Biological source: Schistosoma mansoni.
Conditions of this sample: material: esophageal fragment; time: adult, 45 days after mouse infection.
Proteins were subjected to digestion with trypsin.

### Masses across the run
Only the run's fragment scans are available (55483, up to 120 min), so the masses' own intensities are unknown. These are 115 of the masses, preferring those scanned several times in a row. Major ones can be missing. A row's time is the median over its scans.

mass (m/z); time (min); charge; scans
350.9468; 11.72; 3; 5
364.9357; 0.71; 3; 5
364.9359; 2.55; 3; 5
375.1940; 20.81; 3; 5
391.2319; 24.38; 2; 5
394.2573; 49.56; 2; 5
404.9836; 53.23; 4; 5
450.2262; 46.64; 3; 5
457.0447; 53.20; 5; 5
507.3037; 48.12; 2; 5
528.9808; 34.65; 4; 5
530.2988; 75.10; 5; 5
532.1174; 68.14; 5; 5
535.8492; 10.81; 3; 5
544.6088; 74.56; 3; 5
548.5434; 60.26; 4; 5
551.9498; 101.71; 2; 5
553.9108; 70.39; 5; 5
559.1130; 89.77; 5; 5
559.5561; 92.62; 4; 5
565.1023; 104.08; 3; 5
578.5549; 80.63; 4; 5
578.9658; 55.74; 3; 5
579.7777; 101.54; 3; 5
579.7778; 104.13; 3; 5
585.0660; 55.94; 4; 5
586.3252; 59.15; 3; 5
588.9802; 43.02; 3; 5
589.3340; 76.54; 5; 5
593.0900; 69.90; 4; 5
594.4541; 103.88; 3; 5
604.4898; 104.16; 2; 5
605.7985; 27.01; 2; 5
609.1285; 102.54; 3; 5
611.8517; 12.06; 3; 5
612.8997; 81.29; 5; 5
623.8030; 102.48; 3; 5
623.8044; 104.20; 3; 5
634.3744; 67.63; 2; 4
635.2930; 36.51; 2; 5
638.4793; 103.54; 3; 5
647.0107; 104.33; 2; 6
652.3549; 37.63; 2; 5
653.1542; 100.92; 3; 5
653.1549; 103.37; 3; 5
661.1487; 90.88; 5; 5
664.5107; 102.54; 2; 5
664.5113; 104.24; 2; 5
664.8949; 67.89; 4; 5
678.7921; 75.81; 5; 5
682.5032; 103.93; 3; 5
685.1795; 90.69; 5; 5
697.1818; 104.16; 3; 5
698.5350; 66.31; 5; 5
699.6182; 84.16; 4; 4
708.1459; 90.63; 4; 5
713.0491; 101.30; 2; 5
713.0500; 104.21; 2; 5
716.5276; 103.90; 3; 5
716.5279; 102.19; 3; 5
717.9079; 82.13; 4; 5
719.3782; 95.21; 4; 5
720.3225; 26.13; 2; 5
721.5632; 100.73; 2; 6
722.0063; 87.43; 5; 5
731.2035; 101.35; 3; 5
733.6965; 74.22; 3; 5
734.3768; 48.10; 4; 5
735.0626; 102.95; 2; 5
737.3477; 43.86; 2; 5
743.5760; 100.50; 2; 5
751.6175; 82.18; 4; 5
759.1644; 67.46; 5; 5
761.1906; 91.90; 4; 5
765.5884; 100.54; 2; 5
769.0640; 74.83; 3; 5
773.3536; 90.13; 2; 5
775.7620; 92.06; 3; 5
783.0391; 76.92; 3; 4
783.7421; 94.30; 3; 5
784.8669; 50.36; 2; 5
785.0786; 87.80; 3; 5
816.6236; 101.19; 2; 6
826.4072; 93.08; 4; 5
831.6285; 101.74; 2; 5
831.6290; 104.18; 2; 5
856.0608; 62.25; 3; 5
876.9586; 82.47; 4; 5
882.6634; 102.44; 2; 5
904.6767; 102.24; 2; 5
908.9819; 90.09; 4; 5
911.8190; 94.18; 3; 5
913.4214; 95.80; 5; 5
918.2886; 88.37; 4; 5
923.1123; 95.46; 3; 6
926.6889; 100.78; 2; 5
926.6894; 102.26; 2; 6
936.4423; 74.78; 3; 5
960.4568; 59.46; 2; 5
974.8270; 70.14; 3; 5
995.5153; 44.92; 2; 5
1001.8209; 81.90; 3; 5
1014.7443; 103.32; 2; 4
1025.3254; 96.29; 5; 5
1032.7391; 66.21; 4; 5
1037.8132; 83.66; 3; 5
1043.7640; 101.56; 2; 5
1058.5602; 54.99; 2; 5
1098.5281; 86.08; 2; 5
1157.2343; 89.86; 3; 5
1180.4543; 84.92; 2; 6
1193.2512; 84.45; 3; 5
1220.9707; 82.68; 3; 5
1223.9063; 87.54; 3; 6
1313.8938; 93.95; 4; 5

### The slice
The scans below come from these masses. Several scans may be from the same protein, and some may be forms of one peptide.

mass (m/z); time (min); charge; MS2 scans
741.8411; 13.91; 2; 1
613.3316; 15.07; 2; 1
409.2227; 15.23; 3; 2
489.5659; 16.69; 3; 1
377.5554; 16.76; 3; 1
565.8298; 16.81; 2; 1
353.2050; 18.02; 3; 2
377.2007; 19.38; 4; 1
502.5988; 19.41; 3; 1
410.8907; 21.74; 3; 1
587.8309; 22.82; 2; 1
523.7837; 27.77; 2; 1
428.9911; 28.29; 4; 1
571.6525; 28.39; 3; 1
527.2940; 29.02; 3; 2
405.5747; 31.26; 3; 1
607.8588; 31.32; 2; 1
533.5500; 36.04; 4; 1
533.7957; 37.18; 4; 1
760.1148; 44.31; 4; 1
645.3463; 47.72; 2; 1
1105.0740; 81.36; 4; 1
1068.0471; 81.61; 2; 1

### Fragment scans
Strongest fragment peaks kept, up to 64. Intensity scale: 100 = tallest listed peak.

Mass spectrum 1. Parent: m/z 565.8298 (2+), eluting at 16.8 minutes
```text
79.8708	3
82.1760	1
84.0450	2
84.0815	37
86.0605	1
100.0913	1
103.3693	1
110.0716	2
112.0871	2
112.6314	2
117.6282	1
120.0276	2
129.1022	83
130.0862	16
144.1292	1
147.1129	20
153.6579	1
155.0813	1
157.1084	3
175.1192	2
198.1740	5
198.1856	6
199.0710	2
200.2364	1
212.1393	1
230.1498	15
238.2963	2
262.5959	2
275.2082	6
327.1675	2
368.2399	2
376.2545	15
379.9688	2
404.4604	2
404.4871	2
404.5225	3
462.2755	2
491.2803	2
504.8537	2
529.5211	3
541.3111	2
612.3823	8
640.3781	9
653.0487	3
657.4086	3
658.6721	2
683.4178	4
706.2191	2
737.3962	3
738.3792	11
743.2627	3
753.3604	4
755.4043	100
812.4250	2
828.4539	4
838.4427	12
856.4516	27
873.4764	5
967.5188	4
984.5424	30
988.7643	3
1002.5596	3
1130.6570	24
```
Likeliest peptide: RPLSSVDTKK
How sure: confident, 99%
From: Erythrocyte membrane protein, putative (A0A5K4F7L8)
Peak assignments: 147.1129 y(1); 275.2082 y(2); 376.2545 y(3); 491.2803 y(4); 541.3111 b(5); 640.3781 b(6); 755.4043 b(7); 856.4516 b(8); 984.5424 b(9); 129.1022 y(1)-H2O; 130.0862 y(1)-NH3; 737.3962 b(7)-H2O; 738.3792 b(7)-NH3; 838.4427 b(8)-H2O; 967.5188 b(9)-NH3; 612.3823 a(6); 828.4539 a(8); 1130.6570 prec; 212.1393 internal-TK-H2O; 230.1498 internal-TK; 84.0815 imm(K-NH3); 112.0871 imm(R-NH3)

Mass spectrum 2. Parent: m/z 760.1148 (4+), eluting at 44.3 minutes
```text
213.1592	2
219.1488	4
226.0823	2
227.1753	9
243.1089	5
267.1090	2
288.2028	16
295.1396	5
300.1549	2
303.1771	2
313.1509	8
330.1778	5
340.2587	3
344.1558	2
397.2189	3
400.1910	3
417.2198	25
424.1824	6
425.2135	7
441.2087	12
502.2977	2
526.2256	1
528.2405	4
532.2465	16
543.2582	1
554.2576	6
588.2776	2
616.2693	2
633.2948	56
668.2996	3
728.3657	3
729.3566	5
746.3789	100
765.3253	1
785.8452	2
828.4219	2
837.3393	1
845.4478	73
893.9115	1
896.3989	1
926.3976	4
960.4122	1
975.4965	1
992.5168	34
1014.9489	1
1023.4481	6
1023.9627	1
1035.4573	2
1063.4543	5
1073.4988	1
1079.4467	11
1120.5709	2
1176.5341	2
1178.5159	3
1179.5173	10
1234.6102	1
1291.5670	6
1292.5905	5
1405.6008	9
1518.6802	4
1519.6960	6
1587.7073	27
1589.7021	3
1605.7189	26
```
Likeliest peptide: SSIHENSGNHLDNLSPTNQFVITDNQR
How sure: confident, 99%
From: Erythrocyte membrane protein, putative (A0A5K4F7L8)
Peak assignments: 303.1771 y(2); 417.2198 y(3); 532.2465 y(4); 633.2948 y(5); 746.3789 y(6); 845.4478 y(7); 992.5168 y(8); 1120.5709 y(9); 1234.6102 y(10); 425.2135 b(4); 554.2576 b(5); 668.2996 b(6); 926.3976 b(9); 1063.4543 b(10); 1176.5341 b(11); 1291.5670 b(12); 1405.6008 b(13); 1518.6802 b(14); 1605.7189 b(15); 400.1910 y(3)-NH3; 616.2693 y(5)-NH3; 728.3657 y(6)-H2O; 729.3566 y(6)-NH3; 828.4219 y(7)-NH3; 975.4965 y(8)-NH3; 1587.7073 b(15)-H2O; 893.9115 b(17)-NH3 2+; 1014.9489 b(19)-NH3 2+; 397.2189 a(4); 1035.4573 a(10); 213.1592 internal-VI; 243.1089 internal-NQ; 267.1090 internal-HE; 295.1396 internal-PTN-H2O; 313.1509 internal-PTN; 344.1558 internal-TNQ; 441.2087 internal-PTNQ; 588.2776 internal-PTNQF; 1519.6960 b(14) isotope

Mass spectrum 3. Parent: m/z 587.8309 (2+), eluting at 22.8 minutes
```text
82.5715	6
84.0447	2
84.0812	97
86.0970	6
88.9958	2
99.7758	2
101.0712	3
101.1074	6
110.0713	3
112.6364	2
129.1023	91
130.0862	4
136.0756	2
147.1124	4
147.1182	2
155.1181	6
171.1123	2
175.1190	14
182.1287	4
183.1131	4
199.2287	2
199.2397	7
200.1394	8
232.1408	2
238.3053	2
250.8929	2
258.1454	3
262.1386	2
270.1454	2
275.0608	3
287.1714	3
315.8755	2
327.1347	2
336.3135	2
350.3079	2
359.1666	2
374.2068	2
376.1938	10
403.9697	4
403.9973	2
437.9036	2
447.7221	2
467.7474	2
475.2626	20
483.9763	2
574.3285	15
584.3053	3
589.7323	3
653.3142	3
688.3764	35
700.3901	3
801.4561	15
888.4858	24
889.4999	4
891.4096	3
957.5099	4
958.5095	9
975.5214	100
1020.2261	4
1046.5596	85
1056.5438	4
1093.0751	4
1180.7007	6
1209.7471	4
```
Likeliest peptide: KASSLNVVSNR
How sure: confident, 99%
From: Erythrocyte membrane protein, putative (A0A5K4F7L8)
Peak assignments: 175.1190 y(1); 376.1938 y(3); 475.2626 y(4); 574.3285 y(5); 688.3764 y(6); 801.4561 y(7); 888.4858 y(8); 975.5214 y(9); 1046.5596 y(10); 200.1394 b(2); 287.1714 b(3); 374.2068 b(4); 359.1666 y(3)-NH3; 957.5099 y(9)-H2O; 182.1287 b(2)-H2O; 183.1131 b(2)-NH3; 270.1454 b(3)-NH3; 584.3053 b(6)-NH3; 101.1074 a(1); 84.0812 imm(K-NH3); 86.0970 imm(L/I)

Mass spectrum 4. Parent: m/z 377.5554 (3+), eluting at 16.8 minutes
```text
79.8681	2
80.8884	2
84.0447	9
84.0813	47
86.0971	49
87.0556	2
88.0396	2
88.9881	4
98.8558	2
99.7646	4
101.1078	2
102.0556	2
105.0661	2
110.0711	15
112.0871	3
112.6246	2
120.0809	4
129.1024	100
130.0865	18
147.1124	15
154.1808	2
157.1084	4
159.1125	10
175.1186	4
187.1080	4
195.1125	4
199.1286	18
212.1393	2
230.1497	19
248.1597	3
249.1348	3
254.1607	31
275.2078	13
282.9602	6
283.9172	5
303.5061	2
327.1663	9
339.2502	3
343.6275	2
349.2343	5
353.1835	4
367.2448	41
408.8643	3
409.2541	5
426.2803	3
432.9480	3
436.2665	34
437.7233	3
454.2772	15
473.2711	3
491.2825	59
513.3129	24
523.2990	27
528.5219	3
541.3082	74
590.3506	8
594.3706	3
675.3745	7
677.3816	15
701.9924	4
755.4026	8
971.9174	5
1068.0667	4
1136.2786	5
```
Same neutral mass as scan 1, in a different charge state and at about the same time. Recurring here: scan 1's b(5), b(7), y(1), y(2) and y(4).
Likeliest peptide: RPLSSVDTKK
How sure: confident, 99%
From: Erythrocyte membrane protein, putative (A0A5K4F7L8)
Peak assignments: 147.1124 y(1); 275.2078 y(2); 491.2825 y(4); 590.3506 y(5); 677.3816 y(6); 254.1607 b(2); 367.2448 b(3); 454.2772 b(4); 541.3082 b(5); 755.4026 b(7); 129.1024 y(1)-H2O; 130.0865 y(1)-NH3; 473.2711 y(4)-H2O; 349.2343 b(3)-H2O; 175.1186 b(3)-H2O 2+; 436.2665 b(4)-H2O; 523.2990 b(5)-H2O; 339.2502 a(3); 426.2803 a(4); 513.3129 a(5); 159.1125 internal-SV-CO; 187.1080 internal-SV; 212.1393 internal-TK-H2O; 230.1497 internal-TK; 84.0813 imm(K-NH3); 86.0971 imm(L/I); 88.0396 imm(D); 101.1078 imm(K); 112.0871 imm(R-NH3)

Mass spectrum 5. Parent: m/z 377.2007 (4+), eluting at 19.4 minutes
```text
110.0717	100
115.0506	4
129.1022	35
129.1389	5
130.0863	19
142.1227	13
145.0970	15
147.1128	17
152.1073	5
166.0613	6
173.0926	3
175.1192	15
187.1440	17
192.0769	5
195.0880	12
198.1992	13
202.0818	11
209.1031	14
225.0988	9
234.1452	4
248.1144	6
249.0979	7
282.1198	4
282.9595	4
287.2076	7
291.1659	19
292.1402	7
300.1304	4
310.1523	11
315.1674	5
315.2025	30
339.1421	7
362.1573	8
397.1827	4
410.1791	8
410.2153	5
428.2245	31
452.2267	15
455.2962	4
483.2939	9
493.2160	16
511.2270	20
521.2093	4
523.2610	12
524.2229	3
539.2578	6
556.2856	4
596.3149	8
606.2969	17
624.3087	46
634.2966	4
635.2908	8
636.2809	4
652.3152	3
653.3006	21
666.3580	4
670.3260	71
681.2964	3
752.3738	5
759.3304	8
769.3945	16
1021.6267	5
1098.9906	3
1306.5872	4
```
Likeliest peptide: LTAHSNLVNQHGSK
How sure: confident, 99%
From: Erythrocyte membrane protein, putative (A0A5K4F7L8)
Peak assignments: 147.1128 y(1); 234.1452 y(2); 291.1659 y(3); 428.2245 y(4); 556.2856 y(5); 670.3260 y(6); 769.3945 y(7); 624.3087 b(6); 129.1022 y(1)-H2O; 130.0863 y(1)-NH3; 410.2153 y(4)-H2O; 539.2578 y(5)-NH3; 652.3152 y(6)-H2O; 653.3006 y(6)-NH3; 752.3738 y(7)-NH3; 606.2969 b(6)-H2O; 187.1440 a(2); 596.3149 a(6); 145.0970 internal-TA-CO; 173.0926 internal-TA; 195.0880 internal-HG; 202.0818 internal-SN; 209.1031 internal-AH; 225.0988 internal-HS; 282.1198 internal-HGS; 292.1402 internal-TAH-H2O; 310.1523 internal-TAH; 315.1674 internal-SNL; 339.1421 internal-HSN; 397.1827 internal-TAHS; 410.1791 internal-AHSN; 452.2267 internal-HSNL; 110.0717 imm(H)

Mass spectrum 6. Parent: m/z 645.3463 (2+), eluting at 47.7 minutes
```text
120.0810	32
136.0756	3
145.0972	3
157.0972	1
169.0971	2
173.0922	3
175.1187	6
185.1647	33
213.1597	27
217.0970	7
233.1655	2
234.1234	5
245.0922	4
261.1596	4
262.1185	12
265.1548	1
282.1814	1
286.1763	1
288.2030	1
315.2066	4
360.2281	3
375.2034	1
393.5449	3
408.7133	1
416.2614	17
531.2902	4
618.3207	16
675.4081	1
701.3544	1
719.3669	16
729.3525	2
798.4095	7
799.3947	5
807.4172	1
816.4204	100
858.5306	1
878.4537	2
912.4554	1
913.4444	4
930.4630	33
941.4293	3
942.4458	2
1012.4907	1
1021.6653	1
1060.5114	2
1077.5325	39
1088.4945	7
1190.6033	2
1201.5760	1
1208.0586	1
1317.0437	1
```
Likeliest peptide: VLFNPTSDQLR
How sure: confident, 99%
From: Erythrocyte membrane protein, putative (A0A5K4F7L8)
Peak assignments: 175.1187 y(1); 288.2030 y(2); 416.2614 y(3); 531.2902 y(4); 618.3207 y(5); 719.3669 y(6); 816.4204 y(7); 408.7133 y(7) 2+; 930.4630 y(8); 1077.5325 y(9); 213.1597 b(2); 360.2281 b(3); 701.3544 y(6)-H2O; 798.4095 y(7)-H2O; 799.3947 y(7)-NH3; 912.4554 y(8)-H2O; 913.4444 y(8)-NH3; 1060.5114 y(9)-NH3; 185.1647 a(2); 233.1655 internal-LF-CO; 234.1234 internal-FN-CO; 261.1596 internal-LF; 262.1185 internal-FN; 375.2034 internal-LFN; 120.0810 imm(F)

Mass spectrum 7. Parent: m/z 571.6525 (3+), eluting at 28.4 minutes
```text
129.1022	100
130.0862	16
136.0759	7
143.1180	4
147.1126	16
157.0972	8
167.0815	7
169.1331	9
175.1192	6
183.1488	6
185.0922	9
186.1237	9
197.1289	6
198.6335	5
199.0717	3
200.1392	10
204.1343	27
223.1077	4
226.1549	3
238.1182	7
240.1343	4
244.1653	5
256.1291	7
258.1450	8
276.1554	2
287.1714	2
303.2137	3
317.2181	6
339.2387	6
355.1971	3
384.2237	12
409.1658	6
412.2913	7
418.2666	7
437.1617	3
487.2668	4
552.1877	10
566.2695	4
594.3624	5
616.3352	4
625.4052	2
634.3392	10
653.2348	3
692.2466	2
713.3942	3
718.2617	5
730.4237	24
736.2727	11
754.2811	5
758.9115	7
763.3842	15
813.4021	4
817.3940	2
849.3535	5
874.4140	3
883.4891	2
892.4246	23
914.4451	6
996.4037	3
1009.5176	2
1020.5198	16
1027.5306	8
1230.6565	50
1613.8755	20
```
Likeliest peptide: VPSAKPIKEESETIGK
How sure: confident, 99%
From: Erythrocyte membrane protein, putative (A0A5K4F7L8)
Peak assignments: 147.1126 y(1); 204.1343 y(2); 317.2181 y(3); 418.2666 y(4); 634.3392 y(6); 763.3842 y(7); 892.4246 y(8); 1020.5198 y(9); 1230.6565 y(11); 758.9115 y(14) 2+; 1613.8755 y(15); 197.1289 b(2); 355.1971 b(4); 129.1022 y(1)-H2O; 130.0862 y(1)-NH3; 186.1237 y(2)-H2O; 616.3352 y(6)-H2O; 874.4140 y(8)-H2O; 169.1331 a(2); 238.1182 internal-PSA-H2O; 256.1291 internal-PSA; 287.1714 internal-SAK; 339.2387 internal-KPI; 384.2237 internal-PSAK; 594.3624 internal-PSAKPI

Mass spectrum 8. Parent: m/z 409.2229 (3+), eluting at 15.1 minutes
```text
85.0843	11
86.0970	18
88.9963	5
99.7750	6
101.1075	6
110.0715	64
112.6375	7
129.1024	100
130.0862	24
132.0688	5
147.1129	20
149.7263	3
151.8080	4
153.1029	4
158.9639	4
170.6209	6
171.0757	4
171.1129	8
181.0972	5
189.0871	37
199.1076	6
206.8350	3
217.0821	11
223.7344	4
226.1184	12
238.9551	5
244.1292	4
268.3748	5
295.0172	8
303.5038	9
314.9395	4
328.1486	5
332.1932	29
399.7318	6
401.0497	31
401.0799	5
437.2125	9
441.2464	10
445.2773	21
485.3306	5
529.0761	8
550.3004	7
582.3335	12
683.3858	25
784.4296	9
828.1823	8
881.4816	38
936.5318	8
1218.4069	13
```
Likeliest peptide: KSEPTTHLANK
How sure: confident, 99%
From: Erythrocyte membrane protein, putative (A0A5K4F7L8)
Peak assignments: 147.1129 y(1); 332.1932 y(3); 445.2773 y(4); 582.3335 y(5); 683.3858 y(6); 784.4296 y(7); 881.4816 y(8); 441.2464 y(8) 2+; 129.1024 y(1)-H2O; 130.0862 y(1)-NH3; 244.1292 y(2)-NH3; 199.1076 b(2)-NH3; 328.1486 b(3)-NH3; 101.1075 a(1); 189.0871 internal-SE-CO; 217.0821 internal-SE; 437.2125 internal-PTTH; 550.3004 internal-PTTHL; 86.0970 imm(L/I); 110.0715 imm(H)

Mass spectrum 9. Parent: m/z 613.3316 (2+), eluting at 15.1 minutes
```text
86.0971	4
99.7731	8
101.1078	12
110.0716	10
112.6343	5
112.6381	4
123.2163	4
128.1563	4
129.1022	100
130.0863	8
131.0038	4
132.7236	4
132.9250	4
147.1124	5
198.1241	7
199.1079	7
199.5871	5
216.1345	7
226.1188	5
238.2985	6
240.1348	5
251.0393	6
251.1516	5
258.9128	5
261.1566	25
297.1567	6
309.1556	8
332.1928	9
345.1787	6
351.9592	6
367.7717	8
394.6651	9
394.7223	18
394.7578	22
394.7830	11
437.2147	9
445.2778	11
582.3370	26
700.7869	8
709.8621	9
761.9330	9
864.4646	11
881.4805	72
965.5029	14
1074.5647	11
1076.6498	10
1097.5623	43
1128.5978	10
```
The same neutral mass as scan 8, at another charge and at about the same time. Recurring here: that scan's y(1), y(3), y(4), y(5) and y(8).
Likeliest peptide: KSEPTTHLANK
How sure: confident, 99%
From: Erythrocyte membrane protein, putative (A0A5K4F7L8)
Peak assignments: 147.1124 y(1); 261.1566 y(2); 332.1928 y(3); 445.2778 y(4); 582.3370 y(5); 881.4805 y(8); 1097.5623 y(10); 216.1345 b(2); 345.1787 b(3); 965.5029 b(9); 129.1022 y(1)-H2O; 130.0863 y(1)-NH3; 864.4646 y(8)-NH3; 198.1241 b(2)-H2O; 199.1079 b(2)-NH3; 101.1078 a(1); 251.1516 internal-HL; 437.2147 internal-PTTH; 86.0971 imm(L/I); 110.0716 imm(H)

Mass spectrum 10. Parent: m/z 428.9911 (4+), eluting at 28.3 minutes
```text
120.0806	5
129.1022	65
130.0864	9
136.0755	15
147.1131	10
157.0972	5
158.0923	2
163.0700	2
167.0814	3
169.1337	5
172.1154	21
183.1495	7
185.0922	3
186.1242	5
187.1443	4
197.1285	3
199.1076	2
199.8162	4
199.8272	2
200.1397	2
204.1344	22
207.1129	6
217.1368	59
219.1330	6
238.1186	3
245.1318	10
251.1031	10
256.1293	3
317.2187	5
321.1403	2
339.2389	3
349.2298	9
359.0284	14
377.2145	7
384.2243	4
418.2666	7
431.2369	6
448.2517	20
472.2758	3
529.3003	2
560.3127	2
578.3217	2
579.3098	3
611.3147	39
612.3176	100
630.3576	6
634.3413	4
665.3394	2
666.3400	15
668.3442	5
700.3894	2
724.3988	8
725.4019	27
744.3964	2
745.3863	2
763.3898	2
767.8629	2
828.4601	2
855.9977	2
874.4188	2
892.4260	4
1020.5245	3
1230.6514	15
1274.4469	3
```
Same neutral mass as scan 7, in a different charge state and at about the same time. Recurring here: that scan's y(2), y(3), y(4), y(6), y(7), y(8), y(9) and y(11).
Likeliest peptide: VPSAKPIKEESETIGK
How sure: confident, 99%
From: Erythrocyte membrane protein, putative (A0A5K4F7L8)
Peak assignments: 147.1131 y(1); 204.1344 y(2); 317.2187 y(3); 418.2666 y(4); 634.3413 y(6); 763.3898 y(7); 892.4260 y(8); 1020.5245 y(9); 1230.6514 y(11); 197.1285 b(2); 129.1022 y(1)-H2O; 130.0864 y(1)-NH3; 186.1242 y(2)-H2O; 529.3003 y(5)-H2O; 874.4188 y(8)-H2O; 169.1337 a(2)

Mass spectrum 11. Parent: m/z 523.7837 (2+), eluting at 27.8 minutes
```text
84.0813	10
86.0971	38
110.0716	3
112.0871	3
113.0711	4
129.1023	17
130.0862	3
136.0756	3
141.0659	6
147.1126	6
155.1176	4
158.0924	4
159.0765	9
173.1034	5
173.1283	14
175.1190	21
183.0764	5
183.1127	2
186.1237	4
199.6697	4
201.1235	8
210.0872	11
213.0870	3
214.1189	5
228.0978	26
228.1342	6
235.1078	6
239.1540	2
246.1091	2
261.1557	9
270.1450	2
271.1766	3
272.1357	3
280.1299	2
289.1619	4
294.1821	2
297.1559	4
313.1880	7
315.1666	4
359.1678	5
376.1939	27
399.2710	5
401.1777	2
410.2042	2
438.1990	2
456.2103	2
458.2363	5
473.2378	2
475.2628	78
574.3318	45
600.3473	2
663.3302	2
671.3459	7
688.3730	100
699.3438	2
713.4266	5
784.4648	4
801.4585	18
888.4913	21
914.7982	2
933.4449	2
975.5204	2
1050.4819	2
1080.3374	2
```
Relative to scan 3, the neutral mass is about 128.09 Da lighter. The peaks in common include that scan's y(1), y(3), y(4), y(5), y(6), y(7), y(8) and y(9). Moved by the same mass: scan 3's b(3) to 159.0765 (b(2) here), b(4) to 246.1091 (b(3) here).
Likeliest peptide: ASSLNVVSNR
How sure: confident, 99%
From: Erythrocyte membrane protein, putative (A0A5K4F7L8)
Peak assignments: 175.1190 y(1); 289.1619 y(2); 376.1939 y(3); 475.2628 y(4); 574.3318 y(5); 688.3730 y(6); 801.4585 y(7); 888.4913 y(8); 975.5204 y(9); 159.0765 b(2); 246.1091 b(3); 473.2378 b(5); 158.0924 y(1)-NH3; 272.1357 y(2)-NH3; 359.1678 y(3)-NH3; 458.2363 y(4)-NH3; 671.3459 y(6)-NH3; 141.0659 b(2)-H2O; 228.0978 b(3)-H2O; 456.2103 b(5)-NH3; 173.1283 internal-SL-CO; 183.1127 internal-SL-H2O; 186.1237 internal-NV-CO; 201.1235 internal-SL; 214.1189 internal-NV; 228.1342 internal-LN; 297.1559 internal-SLN-H2O; 313.1880 internal-NVV; 315.1666 internal-SLN; 86.0971 imm(L/I); 112.0871 imm(R-NH3)

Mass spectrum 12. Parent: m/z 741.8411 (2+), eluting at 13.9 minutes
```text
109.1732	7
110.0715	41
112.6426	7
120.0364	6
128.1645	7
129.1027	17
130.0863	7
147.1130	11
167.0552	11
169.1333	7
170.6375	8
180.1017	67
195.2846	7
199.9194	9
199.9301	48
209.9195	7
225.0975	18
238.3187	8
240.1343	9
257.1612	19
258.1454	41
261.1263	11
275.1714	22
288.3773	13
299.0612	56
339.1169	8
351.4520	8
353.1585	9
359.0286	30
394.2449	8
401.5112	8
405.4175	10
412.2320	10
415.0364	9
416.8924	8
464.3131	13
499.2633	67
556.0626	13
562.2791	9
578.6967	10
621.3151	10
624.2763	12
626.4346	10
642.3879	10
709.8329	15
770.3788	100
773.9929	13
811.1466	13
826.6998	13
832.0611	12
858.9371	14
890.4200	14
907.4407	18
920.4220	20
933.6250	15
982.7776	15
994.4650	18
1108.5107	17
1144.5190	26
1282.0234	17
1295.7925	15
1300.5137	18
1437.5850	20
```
Likeliest peptide: LM[Oxidation]NNSHGVDSHQK
How sure: confident, 99%
From: Erythrocyte membrane protein, putative (A0A5K4F7L8)
Peak assignments: 147.1130 y(1); 275.1714 y(2); 412.2320 y(3); 499.2633 y(4); 770.3788 y(7); 907.4407 y(8); 994.4650 y(9); 1108.5107 y(10); 261.1263 b(2); 129.1027 y(1)-H2O; 130.0863 y(1)-NH3; 257.1612 y(2)-H2O; 258.1454 y(2)-NH3; 890.4200 y(8)-NH3; 920.4220 b(9)-CH4SO; 1144.5190 b(11)-CH4SO; 353.1585 internal-SHQ; 110.0715 imm(H)

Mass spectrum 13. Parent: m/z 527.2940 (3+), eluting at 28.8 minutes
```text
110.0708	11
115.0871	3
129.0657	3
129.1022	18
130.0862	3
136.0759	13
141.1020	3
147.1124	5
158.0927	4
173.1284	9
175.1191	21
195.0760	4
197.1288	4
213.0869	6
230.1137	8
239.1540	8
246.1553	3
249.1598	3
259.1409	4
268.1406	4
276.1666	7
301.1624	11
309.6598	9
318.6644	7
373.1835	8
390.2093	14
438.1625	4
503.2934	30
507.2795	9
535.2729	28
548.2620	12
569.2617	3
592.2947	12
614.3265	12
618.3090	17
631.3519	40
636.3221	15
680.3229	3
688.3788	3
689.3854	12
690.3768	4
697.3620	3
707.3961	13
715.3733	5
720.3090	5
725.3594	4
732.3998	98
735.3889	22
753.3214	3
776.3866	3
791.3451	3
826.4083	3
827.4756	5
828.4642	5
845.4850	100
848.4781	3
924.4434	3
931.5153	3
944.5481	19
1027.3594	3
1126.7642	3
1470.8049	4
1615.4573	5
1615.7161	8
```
Likeliest peptide: SGRPHTVLTQINTR
How sure: confident, 99%
From: Erythrocyte membrane protein, putative (A0A5K4F7L8)
Peak assignments: 175.1191 y(1); 276.1666 y(2); 390.2093 y(3); 503.2934 y(4); 631.3519 y(5); 732.3998 y(6); 845.4850 y(7); 944.5481 y(8); 301.1624 b(3); 535.2729 b(5); 268.1406 b(5) 2+; 636.3221 b(6); 318.6644 b(6) 2+; 735.3889 b(7); 848.4781 b(8); 158.0927 y(1)-NH3; 259.1409 y(2)-NH3; 373.1835 y(3)-NH3; 614.3265 y(5)-NH3; 715.3733 y(6)-NH3; 827.4756 y(7)-H2O; 828.4642 y(7)-NH3; 618.3090 b(6)-H2O; 309.6598 b(6)-H2O 2+; 931.5153 b(9)-H2O; 507.2795 a(5); 707.3961 a(7); 230.1137 internal-TQ; 110.0708 imm(H)

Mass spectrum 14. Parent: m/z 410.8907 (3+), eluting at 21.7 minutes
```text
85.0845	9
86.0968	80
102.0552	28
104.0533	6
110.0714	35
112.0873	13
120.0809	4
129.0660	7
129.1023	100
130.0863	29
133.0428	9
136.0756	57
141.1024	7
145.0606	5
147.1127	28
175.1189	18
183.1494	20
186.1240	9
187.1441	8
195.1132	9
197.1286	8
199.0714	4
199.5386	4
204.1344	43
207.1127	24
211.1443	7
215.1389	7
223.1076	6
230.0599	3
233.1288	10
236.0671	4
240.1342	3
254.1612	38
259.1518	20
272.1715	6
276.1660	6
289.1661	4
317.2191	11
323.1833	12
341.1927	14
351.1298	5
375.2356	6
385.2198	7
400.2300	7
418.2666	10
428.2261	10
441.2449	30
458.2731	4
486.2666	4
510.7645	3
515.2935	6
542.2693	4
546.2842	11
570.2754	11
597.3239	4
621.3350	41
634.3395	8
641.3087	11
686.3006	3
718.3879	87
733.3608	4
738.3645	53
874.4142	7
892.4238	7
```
Relative to scan 10, this peptide measures about 482.29 Da lighter. Recurring here: scan 10's y(1), y(2), y(3), y(4), y(6) and y(8).
Likeliest peptide: PIKEESETIGK
How sure: confident, 99%
From: Erythrocyte membrane protein, putative (A0A5K4F7L8)
Peak assignments: 147.1127 y(1); 204.1344 y(2); 317.2191 y(3); 418.2666 y(4); 634.3395 y(6); 892.4238 y(8); 510.7645 y(9) 2+; 211.1443 b(2); 597.3239 b(5); 129.1023 y(1)-H2O; 130.0863 y(1)-NH3; 186.1240 y(2)-H2O; 874.4142 y(8)-H2O; 183.1494 a(2); 86.0968 imm(L/I); 102.0552 imm(E)

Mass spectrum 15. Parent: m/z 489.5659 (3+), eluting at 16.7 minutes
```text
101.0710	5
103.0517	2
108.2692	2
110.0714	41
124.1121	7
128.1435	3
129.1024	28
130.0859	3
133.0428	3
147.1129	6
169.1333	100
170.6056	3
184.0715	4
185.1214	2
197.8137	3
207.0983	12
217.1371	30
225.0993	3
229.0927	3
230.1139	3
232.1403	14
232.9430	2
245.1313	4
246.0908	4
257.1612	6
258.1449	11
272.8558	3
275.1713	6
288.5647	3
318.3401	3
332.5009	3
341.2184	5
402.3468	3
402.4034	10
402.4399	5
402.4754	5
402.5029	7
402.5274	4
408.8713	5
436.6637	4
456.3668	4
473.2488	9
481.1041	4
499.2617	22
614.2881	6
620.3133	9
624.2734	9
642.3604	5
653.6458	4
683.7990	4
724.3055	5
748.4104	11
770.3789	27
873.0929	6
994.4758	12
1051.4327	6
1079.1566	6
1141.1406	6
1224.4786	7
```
Relative to scan 12, the neutral mass is about 15.99 Da lighter. Shared peaks include that scan's y(1), y(2), y(4), y(7) and y(9). Moved by the same mass: scan 12's b(2) to 245.1313.
Likeliest peptide: LMNNSHGVDSHQK
How sure: confident, 99%
From: Erythrocyte membrane protein, putative (A0A5K4F7L8)
Peak assignments: 147.1129 y(1); 275.1713 y(2); 499.2617 y(4); 614.2881 y(5); 770.3789 y(7); 994.4758 y(9); 245.1313 b(2); 129.1024 y(1)-H2O; 130.0859 y(1)-NH3; 257.1612 y(2)-H2O; 258.1449 y(2)-NH3; 217.1371 a(2); 101.0710 imm(Q); 110.0714 imm(H)

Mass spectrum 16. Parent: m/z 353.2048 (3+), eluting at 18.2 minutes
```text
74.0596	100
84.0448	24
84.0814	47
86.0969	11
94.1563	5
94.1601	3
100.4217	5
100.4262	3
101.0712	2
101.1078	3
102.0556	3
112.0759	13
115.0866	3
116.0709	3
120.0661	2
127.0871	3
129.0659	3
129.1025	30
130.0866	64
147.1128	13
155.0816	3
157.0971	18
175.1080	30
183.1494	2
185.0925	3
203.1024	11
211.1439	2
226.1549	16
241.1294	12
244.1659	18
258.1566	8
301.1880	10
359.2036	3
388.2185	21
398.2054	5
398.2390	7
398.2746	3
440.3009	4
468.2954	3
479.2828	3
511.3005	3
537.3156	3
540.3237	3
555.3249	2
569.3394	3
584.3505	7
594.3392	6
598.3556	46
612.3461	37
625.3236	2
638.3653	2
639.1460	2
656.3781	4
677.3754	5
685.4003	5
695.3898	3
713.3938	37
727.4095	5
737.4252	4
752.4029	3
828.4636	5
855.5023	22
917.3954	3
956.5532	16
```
Likeliest peptide: TTTRPLSGPK
How sure: confident, 99%
From: Erythrocyte membrane protein, putative (A0A5K4F7L8)
Peak assignments: 147.1128 y(1); 74.0596 y(1) 2+; 244.1659 y(2); 301.1880 y(3); 388.2185 y(4); 598.3556 y(6); 855.5023 y(8); 956.5532 y(9); 203.1024 b(2); 129.1025 y(1)-H2O; 130.0866 y(1)-NH3; 226.1549 y(2)-H2O; 737.4252 y(7)-NH3; 185.0925 b(2)-H2O; 175.1080 a(2); 127.0871 internal-GP-CO; 155.0816 internal-GP; 183.1494 internal-PL-CO; 211.1439 internal-PL; 258.1566 internal-TR; 359.2036 internal-TTR; 468.2954 internal-TRPL; 84.0814 imm(K-NH3); 86.0969 imm(L/I); 101.1078 imm(K)

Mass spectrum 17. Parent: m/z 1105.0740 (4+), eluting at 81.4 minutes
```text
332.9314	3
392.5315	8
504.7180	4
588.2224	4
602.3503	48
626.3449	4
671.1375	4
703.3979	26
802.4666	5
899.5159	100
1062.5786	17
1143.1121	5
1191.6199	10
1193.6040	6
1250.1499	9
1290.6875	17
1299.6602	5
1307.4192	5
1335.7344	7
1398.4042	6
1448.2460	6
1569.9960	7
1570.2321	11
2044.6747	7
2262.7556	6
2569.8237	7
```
Likeliest peptide: VLFNPTSDQLRFGLQEALSHMIVNNNSVVEYPVTPSTLGK picked at isotope +2
How sure: tentative, 40%
Competing matches: VLFN[Deamidated]PTSDQLRFGLQEALSHMIVNNNSVVEYPVTPSTLGK picked at isotope +1 [doubtful, 10%]; other [tentative, 50%]
Either deamidation, or the instrument picked a heavier isotope.
From: Erythrocyte membrane protein, putative (A0A5K4F7L8), if the peptide is right
Peak assignments (first sequence): 602.3503 y(6); 703.3979 y(7); 802.4666 y(8); 899.5159 y(9); 1062.5786 y(10); 1191.6199 y(11); 1290.6875 y(12); 1193.6040 y(22) 2+; 1250.1499 y(23) 2+

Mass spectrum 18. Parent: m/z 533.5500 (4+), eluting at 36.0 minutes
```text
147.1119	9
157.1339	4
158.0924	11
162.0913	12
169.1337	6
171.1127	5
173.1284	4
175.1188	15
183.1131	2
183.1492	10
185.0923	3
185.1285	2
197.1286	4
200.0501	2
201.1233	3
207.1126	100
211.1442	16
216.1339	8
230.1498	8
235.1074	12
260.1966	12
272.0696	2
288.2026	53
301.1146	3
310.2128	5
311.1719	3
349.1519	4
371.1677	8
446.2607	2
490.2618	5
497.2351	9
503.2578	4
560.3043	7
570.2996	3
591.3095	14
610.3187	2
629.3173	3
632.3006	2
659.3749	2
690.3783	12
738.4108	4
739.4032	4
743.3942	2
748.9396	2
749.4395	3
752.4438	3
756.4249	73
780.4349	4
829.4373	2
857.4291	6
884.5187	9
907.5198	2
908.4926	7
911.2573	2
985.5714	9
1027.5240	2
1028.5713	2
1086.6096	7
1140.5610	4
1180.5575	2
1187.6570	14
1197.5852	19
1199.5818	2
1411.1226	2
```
Likeliest peptide: SFNASKPLVTTTKPVNGELK
How sure: confident, 99%
From: Erythrocyte membrane protein, putative (A0A5K4F7L8)
Peak assignments: 147.1119 y(1); 260.1966 y(2); 446.2607 y(4); 560.3043 y(5); 659.3749 y(6); 756.4249 y(7); 884.5187 y(8); 985.5714 y(9); 1086.6096 y(10); 1187.6570 y(11); 748.9396 y(14) 2+; 235.1074 b(2); 349.1519 b(3); 738.4108 y(7)-H2O; 739.4032 y(7)-NH3; 207.1126 a(2); 169.1337 internal-PV-CO; 173.1284 internal-VT-CO; 183.1131 internal-VT-H2O; 183.1492 internal-PL-CO; 197.1286 internal-PV; 201.1233 internal-VT; 211.1442 internal-PL; 216.1339 internal-SK; 230.1498 internal-TK; 301.1146 internal-NGE; 310.2128 internal-PLV; 311.1719 internal-PVN; 497.2351 internal-PVNGE; 610.3187 internal-PVNGEL

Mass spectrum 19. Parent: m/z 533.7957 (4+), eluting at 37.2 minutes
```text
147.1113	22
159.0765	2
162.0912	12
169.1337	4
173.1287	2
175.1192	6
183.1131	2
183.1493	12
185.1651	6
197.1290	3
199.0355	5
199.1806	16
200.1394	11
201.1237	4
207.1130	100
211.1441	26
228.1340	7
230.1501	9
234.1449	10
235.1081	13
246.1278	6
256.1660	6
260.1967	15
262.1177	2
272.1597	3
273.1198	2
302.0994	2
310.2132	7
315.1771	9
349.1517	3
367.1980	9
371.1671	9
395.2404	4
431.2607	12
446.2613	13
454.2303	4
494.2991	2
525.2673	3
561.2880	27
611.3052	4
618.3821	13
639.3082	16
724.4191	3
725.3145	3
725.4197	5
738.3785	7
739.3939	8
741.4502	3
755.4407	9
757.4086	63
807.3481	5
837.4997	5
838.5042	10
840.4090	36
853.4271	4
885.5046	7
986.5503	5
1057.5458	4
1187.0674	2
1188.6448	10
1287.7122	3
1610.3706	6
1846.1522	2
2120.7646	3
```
Against scan 18, this peptide measures about 0.98 Da heavier. Shared peaks include that scan's b(2), b(3), y(1), y(2) and y(4). Moved by the same mass: that scan's y(5) to 561.2880, y(7) to 757.4086, y(8) to 885.5046, y(9) to 986.5503, y(11) to 1188.6448.
Likeliest peptide: SFNASKPLVTTTKPVN[Deamidated]GELK
How sure: confident, 99%
From: Erythrocyte membrane protein, putative (A0A5K4F7L8)
Peak assignments: 147.1113 y(1); 260.1967 y(2); 446.2613 y(4); 561.2880 y(5); 757.4086 y(7); 885.5046 y(8); 986.5503 y(9); 1188.6448 y(11); 1287.7122 y(12); 235.1081 b(2); 349.1517 b(3); 739.3939 y(7)-H2O; 207.1130 a(2); 159.0765 internal-AS; 169.1337 internal-PV-CO; 173.1287 internal-VT-CO; 183.1131 internal-VT-H2O; 183.1493 internal-PL-CO; 197.1290 internal-PV; 201.1237 internal-VT; 211.1441 internal-PL; 230.1501 internal-TK; 262.1177 internal-FN; 273.1198 internal-NAS; 302.0994 internal-N[Deamidated]GE; 310.2132 internal-PLV; 611.3052 internal-PVN[Deamidated]GEL

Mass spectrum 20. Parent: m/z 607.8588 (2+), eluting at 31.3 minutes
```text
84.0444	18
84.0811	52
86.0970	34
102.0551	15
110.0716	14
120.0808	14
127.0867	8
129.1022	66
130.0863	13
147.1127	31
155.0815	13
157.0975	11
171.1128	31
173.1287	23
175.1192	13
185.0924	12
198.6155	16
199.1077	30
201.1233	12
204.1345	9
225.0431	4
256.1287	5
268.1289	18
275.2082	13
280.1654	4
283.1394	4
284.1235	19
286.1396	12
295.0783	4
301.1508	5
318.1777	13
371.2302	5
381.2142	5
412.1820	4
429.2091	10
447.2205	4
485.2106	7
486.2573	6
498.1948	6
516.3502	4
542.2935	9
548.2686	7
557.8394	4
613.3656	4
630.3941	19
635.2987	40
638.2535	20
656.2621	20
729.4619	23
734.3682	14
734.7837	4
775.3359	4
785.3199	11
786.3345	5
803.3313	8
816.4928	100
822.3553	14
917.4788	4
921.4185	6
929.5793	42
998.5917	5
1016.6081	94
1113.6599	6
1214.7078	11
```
Likeliest peptide: TPSLSVNQLKK
How sure: confident, 99%
From: Erythrocyte membrane protein, putative (A0A5K4F7L8)
Peak assignments: 147.1127 y(1); 275.2082 y(2); 516.3502 y(4); 630.3941 y(5); 729.4619 y(6); 816.4928 y(7); 929.5793 y(8); 1016.6081 y(9); 1113.6599 y(10); 199.1077 b(2); 286.1396 b(3); 486.2573 b(5); 129.1022 y(1)-H2O; 130.0863 y(1)-NH3; 613.3656 y(5)-NH3; 998.5917 y(9)-H2O; 268.1289 b(3)-H2O; 381.2142 b(4)-H2O; 171.1128 a(2); 1214.7078 prec; 157.0975 internal-PS-CO; 173.1287 internal-SL-CO; 185.0924 internal-PS; 201.1233 internal-SL; 283.1394 internal-SVN-H2O; 301.1508 internal-SVN; 429.2091 internal-SVNQ; 84.0444 imm(Q-NH3); 84.0811 imm(K-NH3); 86.0970 imm(L/I)

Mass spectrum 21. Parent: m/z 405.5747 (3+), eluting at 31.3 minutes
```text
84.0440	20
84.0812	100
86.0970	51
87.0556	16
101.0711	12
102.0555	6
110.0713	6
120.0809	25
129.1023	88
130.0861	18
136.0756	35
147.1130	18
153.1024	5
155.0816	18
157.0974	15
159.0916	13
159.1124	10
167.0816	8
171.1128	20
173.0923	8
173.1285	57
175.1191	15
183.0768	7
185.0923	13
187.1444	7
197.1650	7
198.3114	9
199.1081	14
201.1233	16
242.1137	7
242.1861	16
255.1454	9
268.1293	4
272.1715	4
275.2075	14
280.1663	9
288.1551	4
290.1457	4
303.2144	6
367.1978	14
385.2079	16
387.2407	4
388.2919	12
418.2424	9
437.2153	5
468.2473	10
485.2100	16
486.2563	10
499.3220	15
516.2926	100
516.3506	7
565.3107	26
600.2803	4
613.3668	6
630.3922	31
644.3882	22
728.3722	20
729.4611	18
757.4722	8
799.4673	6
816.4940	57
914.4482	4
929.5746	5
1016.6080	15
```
The same neutral mass as scan 20, at another charge and at about the same time. Shared peaks include scan 20's y(1), y(2), y(4), y(5), y(6), y(7), y(8) and y(9).
Likeliest peptide: TPSLSVNQLKK
How sure: confident, 99%
From: Erythrocyte membrane protein, putative (A0A5K4F7L8)
Peak assignments: 147.1130 y(1); 275.2075 y(2); 388.2919 y(3); 516.3506 y(4); 630.3922 y(5); 729.4611 y(6); 816.4940 y(7); 929.5746 y(8); 1016.6080 y(9); 199.1081 b(2); 486.2563 b(5); 129.1023 y(1)-H2O; 130.0861 y(1)-NH3; 499.3220 y(4)-NH3; 613.3668 y(5)-NH3; 799.4673 y(7)-NH3; 268.1293 b(3)-H2O; 468.2473 b(5)-H2O; 171.1128 a(2); 288.1551 internal-SLS; 385.2079 internal-PSLS; 84.0440 imm(Q-NH3); 84.0812 imm(K-NH3); 86.0970 imm(L/I); 87.0556 imm(N); 101.0711 imm(Q)

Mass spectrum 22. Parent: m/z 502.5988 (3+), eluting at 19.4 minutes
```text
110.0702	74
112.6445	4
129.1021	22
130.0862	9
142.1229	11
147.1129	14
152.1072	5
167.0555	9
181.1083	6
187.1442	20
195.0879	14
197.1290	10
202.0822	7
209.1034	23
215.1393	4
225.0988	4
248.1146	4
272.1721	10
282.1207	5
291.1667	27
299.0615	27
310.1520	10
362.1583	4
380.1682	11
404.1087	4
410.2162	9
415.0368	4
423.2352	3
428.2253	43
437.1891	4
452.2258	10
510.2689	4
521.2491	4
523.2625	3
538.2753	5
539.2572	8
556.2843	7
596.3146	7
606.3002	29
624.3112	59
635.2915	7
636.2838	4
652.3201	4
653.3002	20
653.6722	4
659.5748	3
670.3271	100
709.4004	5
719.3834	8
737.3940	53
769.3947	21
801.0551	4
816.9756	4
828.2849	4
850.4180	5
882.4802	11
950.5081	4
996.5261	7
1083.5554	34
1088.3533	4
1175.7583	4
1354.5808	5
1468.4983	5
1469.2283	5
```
The same neutral mass as scan 5, at another charge and at about the same time. Shared peaks include scan 5's b(6), y(1), y(3), y(4), y(5), y(6) and y(7).
Likeliest peptide: LTAHSNLVNQHGSK
How sure: confident, 99%
From: Erythrocyte membrane protein, putative (A0A5K4F7L8)
Peak assignments: 147.1129 y(1); 291.1667 y(3); 428.2253 y(4); 556.2843 y(5); 670.3271 y(6); 769.3947 y(7); 882.4802 y(8); 996.5261 y(9); 1083.5554 y(10); 215.1393 b(2); 423.2352 b(4); 510.2689 b(5); 624.3112 b(6); 737.3940 b(7); 950.5081 b(9); 129.1021 y(1)-H2O; 130.0862 y(1)-NH3; 410.2162 y(4)-H2O; 538.2753 y(5)-H2O; 539.2572 y(5)-NH3; 652.3201 y(6)-H2O; 653.3002 y(6)-NH3; 197.1290 b(2)-H2O; 606.3002 b(6)-H2O; 719.3834 b(7)-H2O; 187.1442 a(2); 596.3146 a(6); 709.4004 a(7); 181.1083 internal-AH-CO; 195.0879 internal-HG; 202.0822 internal-SN; 209.1034 internal-AH; 225.0988 internal-HS; 282.1207 internal-HGS; 310.1520 internal-TAH; 380.1682 internal-NQH; 437.1891 internal-NQHG; 452.2258 internal-HSNL; 110.0702 imm(H)

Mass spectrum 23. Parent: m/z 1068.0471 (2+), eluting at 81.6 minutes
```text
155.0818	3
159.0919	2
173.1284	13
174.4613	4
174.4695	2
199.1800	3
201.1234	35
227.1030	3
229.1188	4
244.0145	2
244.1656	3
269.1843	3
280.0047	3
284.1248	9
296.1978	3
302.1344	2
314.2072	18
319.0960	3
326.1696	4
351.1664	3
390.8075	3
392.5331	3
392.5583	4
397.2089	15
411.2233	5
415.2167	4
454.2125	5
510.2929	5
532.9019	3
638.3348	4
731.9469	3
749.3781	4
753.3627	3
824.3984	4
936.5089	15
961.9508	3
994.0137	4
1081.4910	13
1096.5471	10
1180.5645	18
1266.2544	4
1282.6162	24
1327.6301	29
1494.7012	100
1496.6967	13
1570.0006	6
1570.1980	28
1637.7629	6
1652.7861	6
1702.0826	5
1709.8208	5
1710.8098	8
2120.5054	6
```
Likeliest peptide: LDVSLLPDWC[Carbamidomethyl]PSSILTYR
How sure: fairly confident, 90%
From: Erythrocyte membrane protein, putative (A0A5K4F7L8)
Peak assignments: 936.5089 y(8); 1096.5471 y(9); 1282.6162 y(10); 1494.7012 y(12); 229.1188 b(2); 415.2167 b(4); 397.2089 b(4)-H2O; 510.2929 b(5)-H2O; 201.1234 a(2); 284.1248 internal-DVS-H2O; 302.1344 internal-DVS; 326.1696 internal-LPD; 159.0919 imm(W)
Probable second peptide in the scan: SILLGPEVFVEQADALC[Carbamidomethyl]FK/2 at m/z 1068.56, with 314.2072 b(3); 454.2125 y(3); 638.3348 y(5); 753.3627 y(6); 824.3984 y(7); 1081.4910 y(9); 1180.5645 y(10); 1327.6301 y(11); 1652.7861 y(14); 1709.8208 y(15)

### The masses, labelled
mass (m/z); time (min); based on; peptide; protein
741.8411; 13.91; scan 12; LM[Oxidation]NNSHGVDSHQK; Erythrocyte membrane protein, putative (A0A5K4F7L8)
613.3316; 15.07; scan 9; KSEPTTHLANK; Erythrocyte membrane protein, putative (A0A5K4F7L8)
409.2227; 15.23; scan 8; KSEPTTHLANK; Erythrocyte membrane protein, putative (A0A5K4F7L8)
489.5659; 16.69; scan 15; LMNNSHGVDSHQK; Erythrocyte membrane protein, putative (A0A5K4F7L8)
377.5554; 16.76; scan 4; RPLSSVDTKK; Erythrocyte membrane protein, putative (A0A5K4F7L8)
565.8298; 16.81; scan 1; RPLSSVDTKK; Erythrocyte membrane protein, putative (A0A5K4F7L8)
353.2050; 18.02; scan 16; TTTRPLSGPK; Erythrocyte membrane protein, putative (A0A5K4F7L8)
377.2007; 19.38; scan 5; LTAHSNLVNQHGSK; Erythrocyte membrane protein, putative (A0A5K4F7L8)
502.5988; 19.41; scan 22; LTAHSNLVNQHGSK; Erythrocyte membrane protein, putative (A0A5K4F7L8)
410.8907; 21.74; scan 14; PIKEESETIGK; Erythrocyte membrane protein, putative (A0A5K4F7L8)
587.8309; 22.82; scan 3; KASSLNVVSNR; Erythrocyte membrane protein, putative (A0A5K4F7L8)
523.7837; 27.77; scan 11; ASSLNVVSNR; Erythrocyte membrane protein, putative (A0A5K4F7L8)
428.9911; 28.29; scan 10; VPSAKPIKEESETIGK; Erythrocyte membrane protein, putative (A0A5K4F7L8)
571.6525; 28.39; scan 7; VPSAKPIKEESETIGK; Erythrocyte membrane protein, putative (A0A5K4F7L8)
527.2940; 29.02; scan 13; SGRPHTVLTQINTR; Erythrocyte membrane protein, putative (A0A5K4F7L8)
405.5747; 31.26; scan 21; TPSLSVNQLKK; Erythrocyte membrane protein, putative (A0A5K4F7L8)
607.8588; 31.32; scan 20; TPSLSVNQLKK; Erythrocyte membrane protein, putative (A0A5K4F7L8)
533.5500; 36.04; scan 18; SFNASKPLVTTTKPVNGELK; Erythrocyte membrane protein, putative (A0A5K4F7L8)
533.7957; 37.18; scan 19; SFNASKPLVTTTKPVN[Deamidated]GELK; Erythrocyte membrane protein, putative (A0A5K4F7L8)
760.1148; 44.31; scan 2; SSIHENSGNHLDNLSPTNQFVITDNQR; Erythrocyte membrane protein, putative (A0A5K4F7L8)
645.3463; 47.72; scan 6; VLFNPTSDQLR; Erythrocyte membrane protein, putative (A0A5K4F7L8)
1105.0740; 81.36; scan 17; VLFNPTSDQLRFGLQEALSHMIVNNNSVVEYPVTPSTLGK picked at isotope +2 (only a guess); Erythrocyte membrane protein, putative (A0A5K4F7L8), if the peptide is right
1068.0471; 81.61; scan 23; LDVSLLPDWC[Carbamidomethyl]PSSILTYR; Erythrocyte membrane protein, putative (A0A5K4F7L8)

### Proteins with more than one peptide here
- Scans 1, 2, 3, 4, 5, 6, 7, 8, 9, 10, 11, 12, 13, 14, 15, 16, 18, 19, 20, 21, 22 and 23: 15 peptides of Erythrocyte membrane protein, putative (A0A5K4F7L8). These scans cover residues 77-87, 190-203, 317-334, 553-563, 574-626, 643-656, 661-671, 676-702 and 738-764 of its 2266 residues. Scan 17 may belong here too.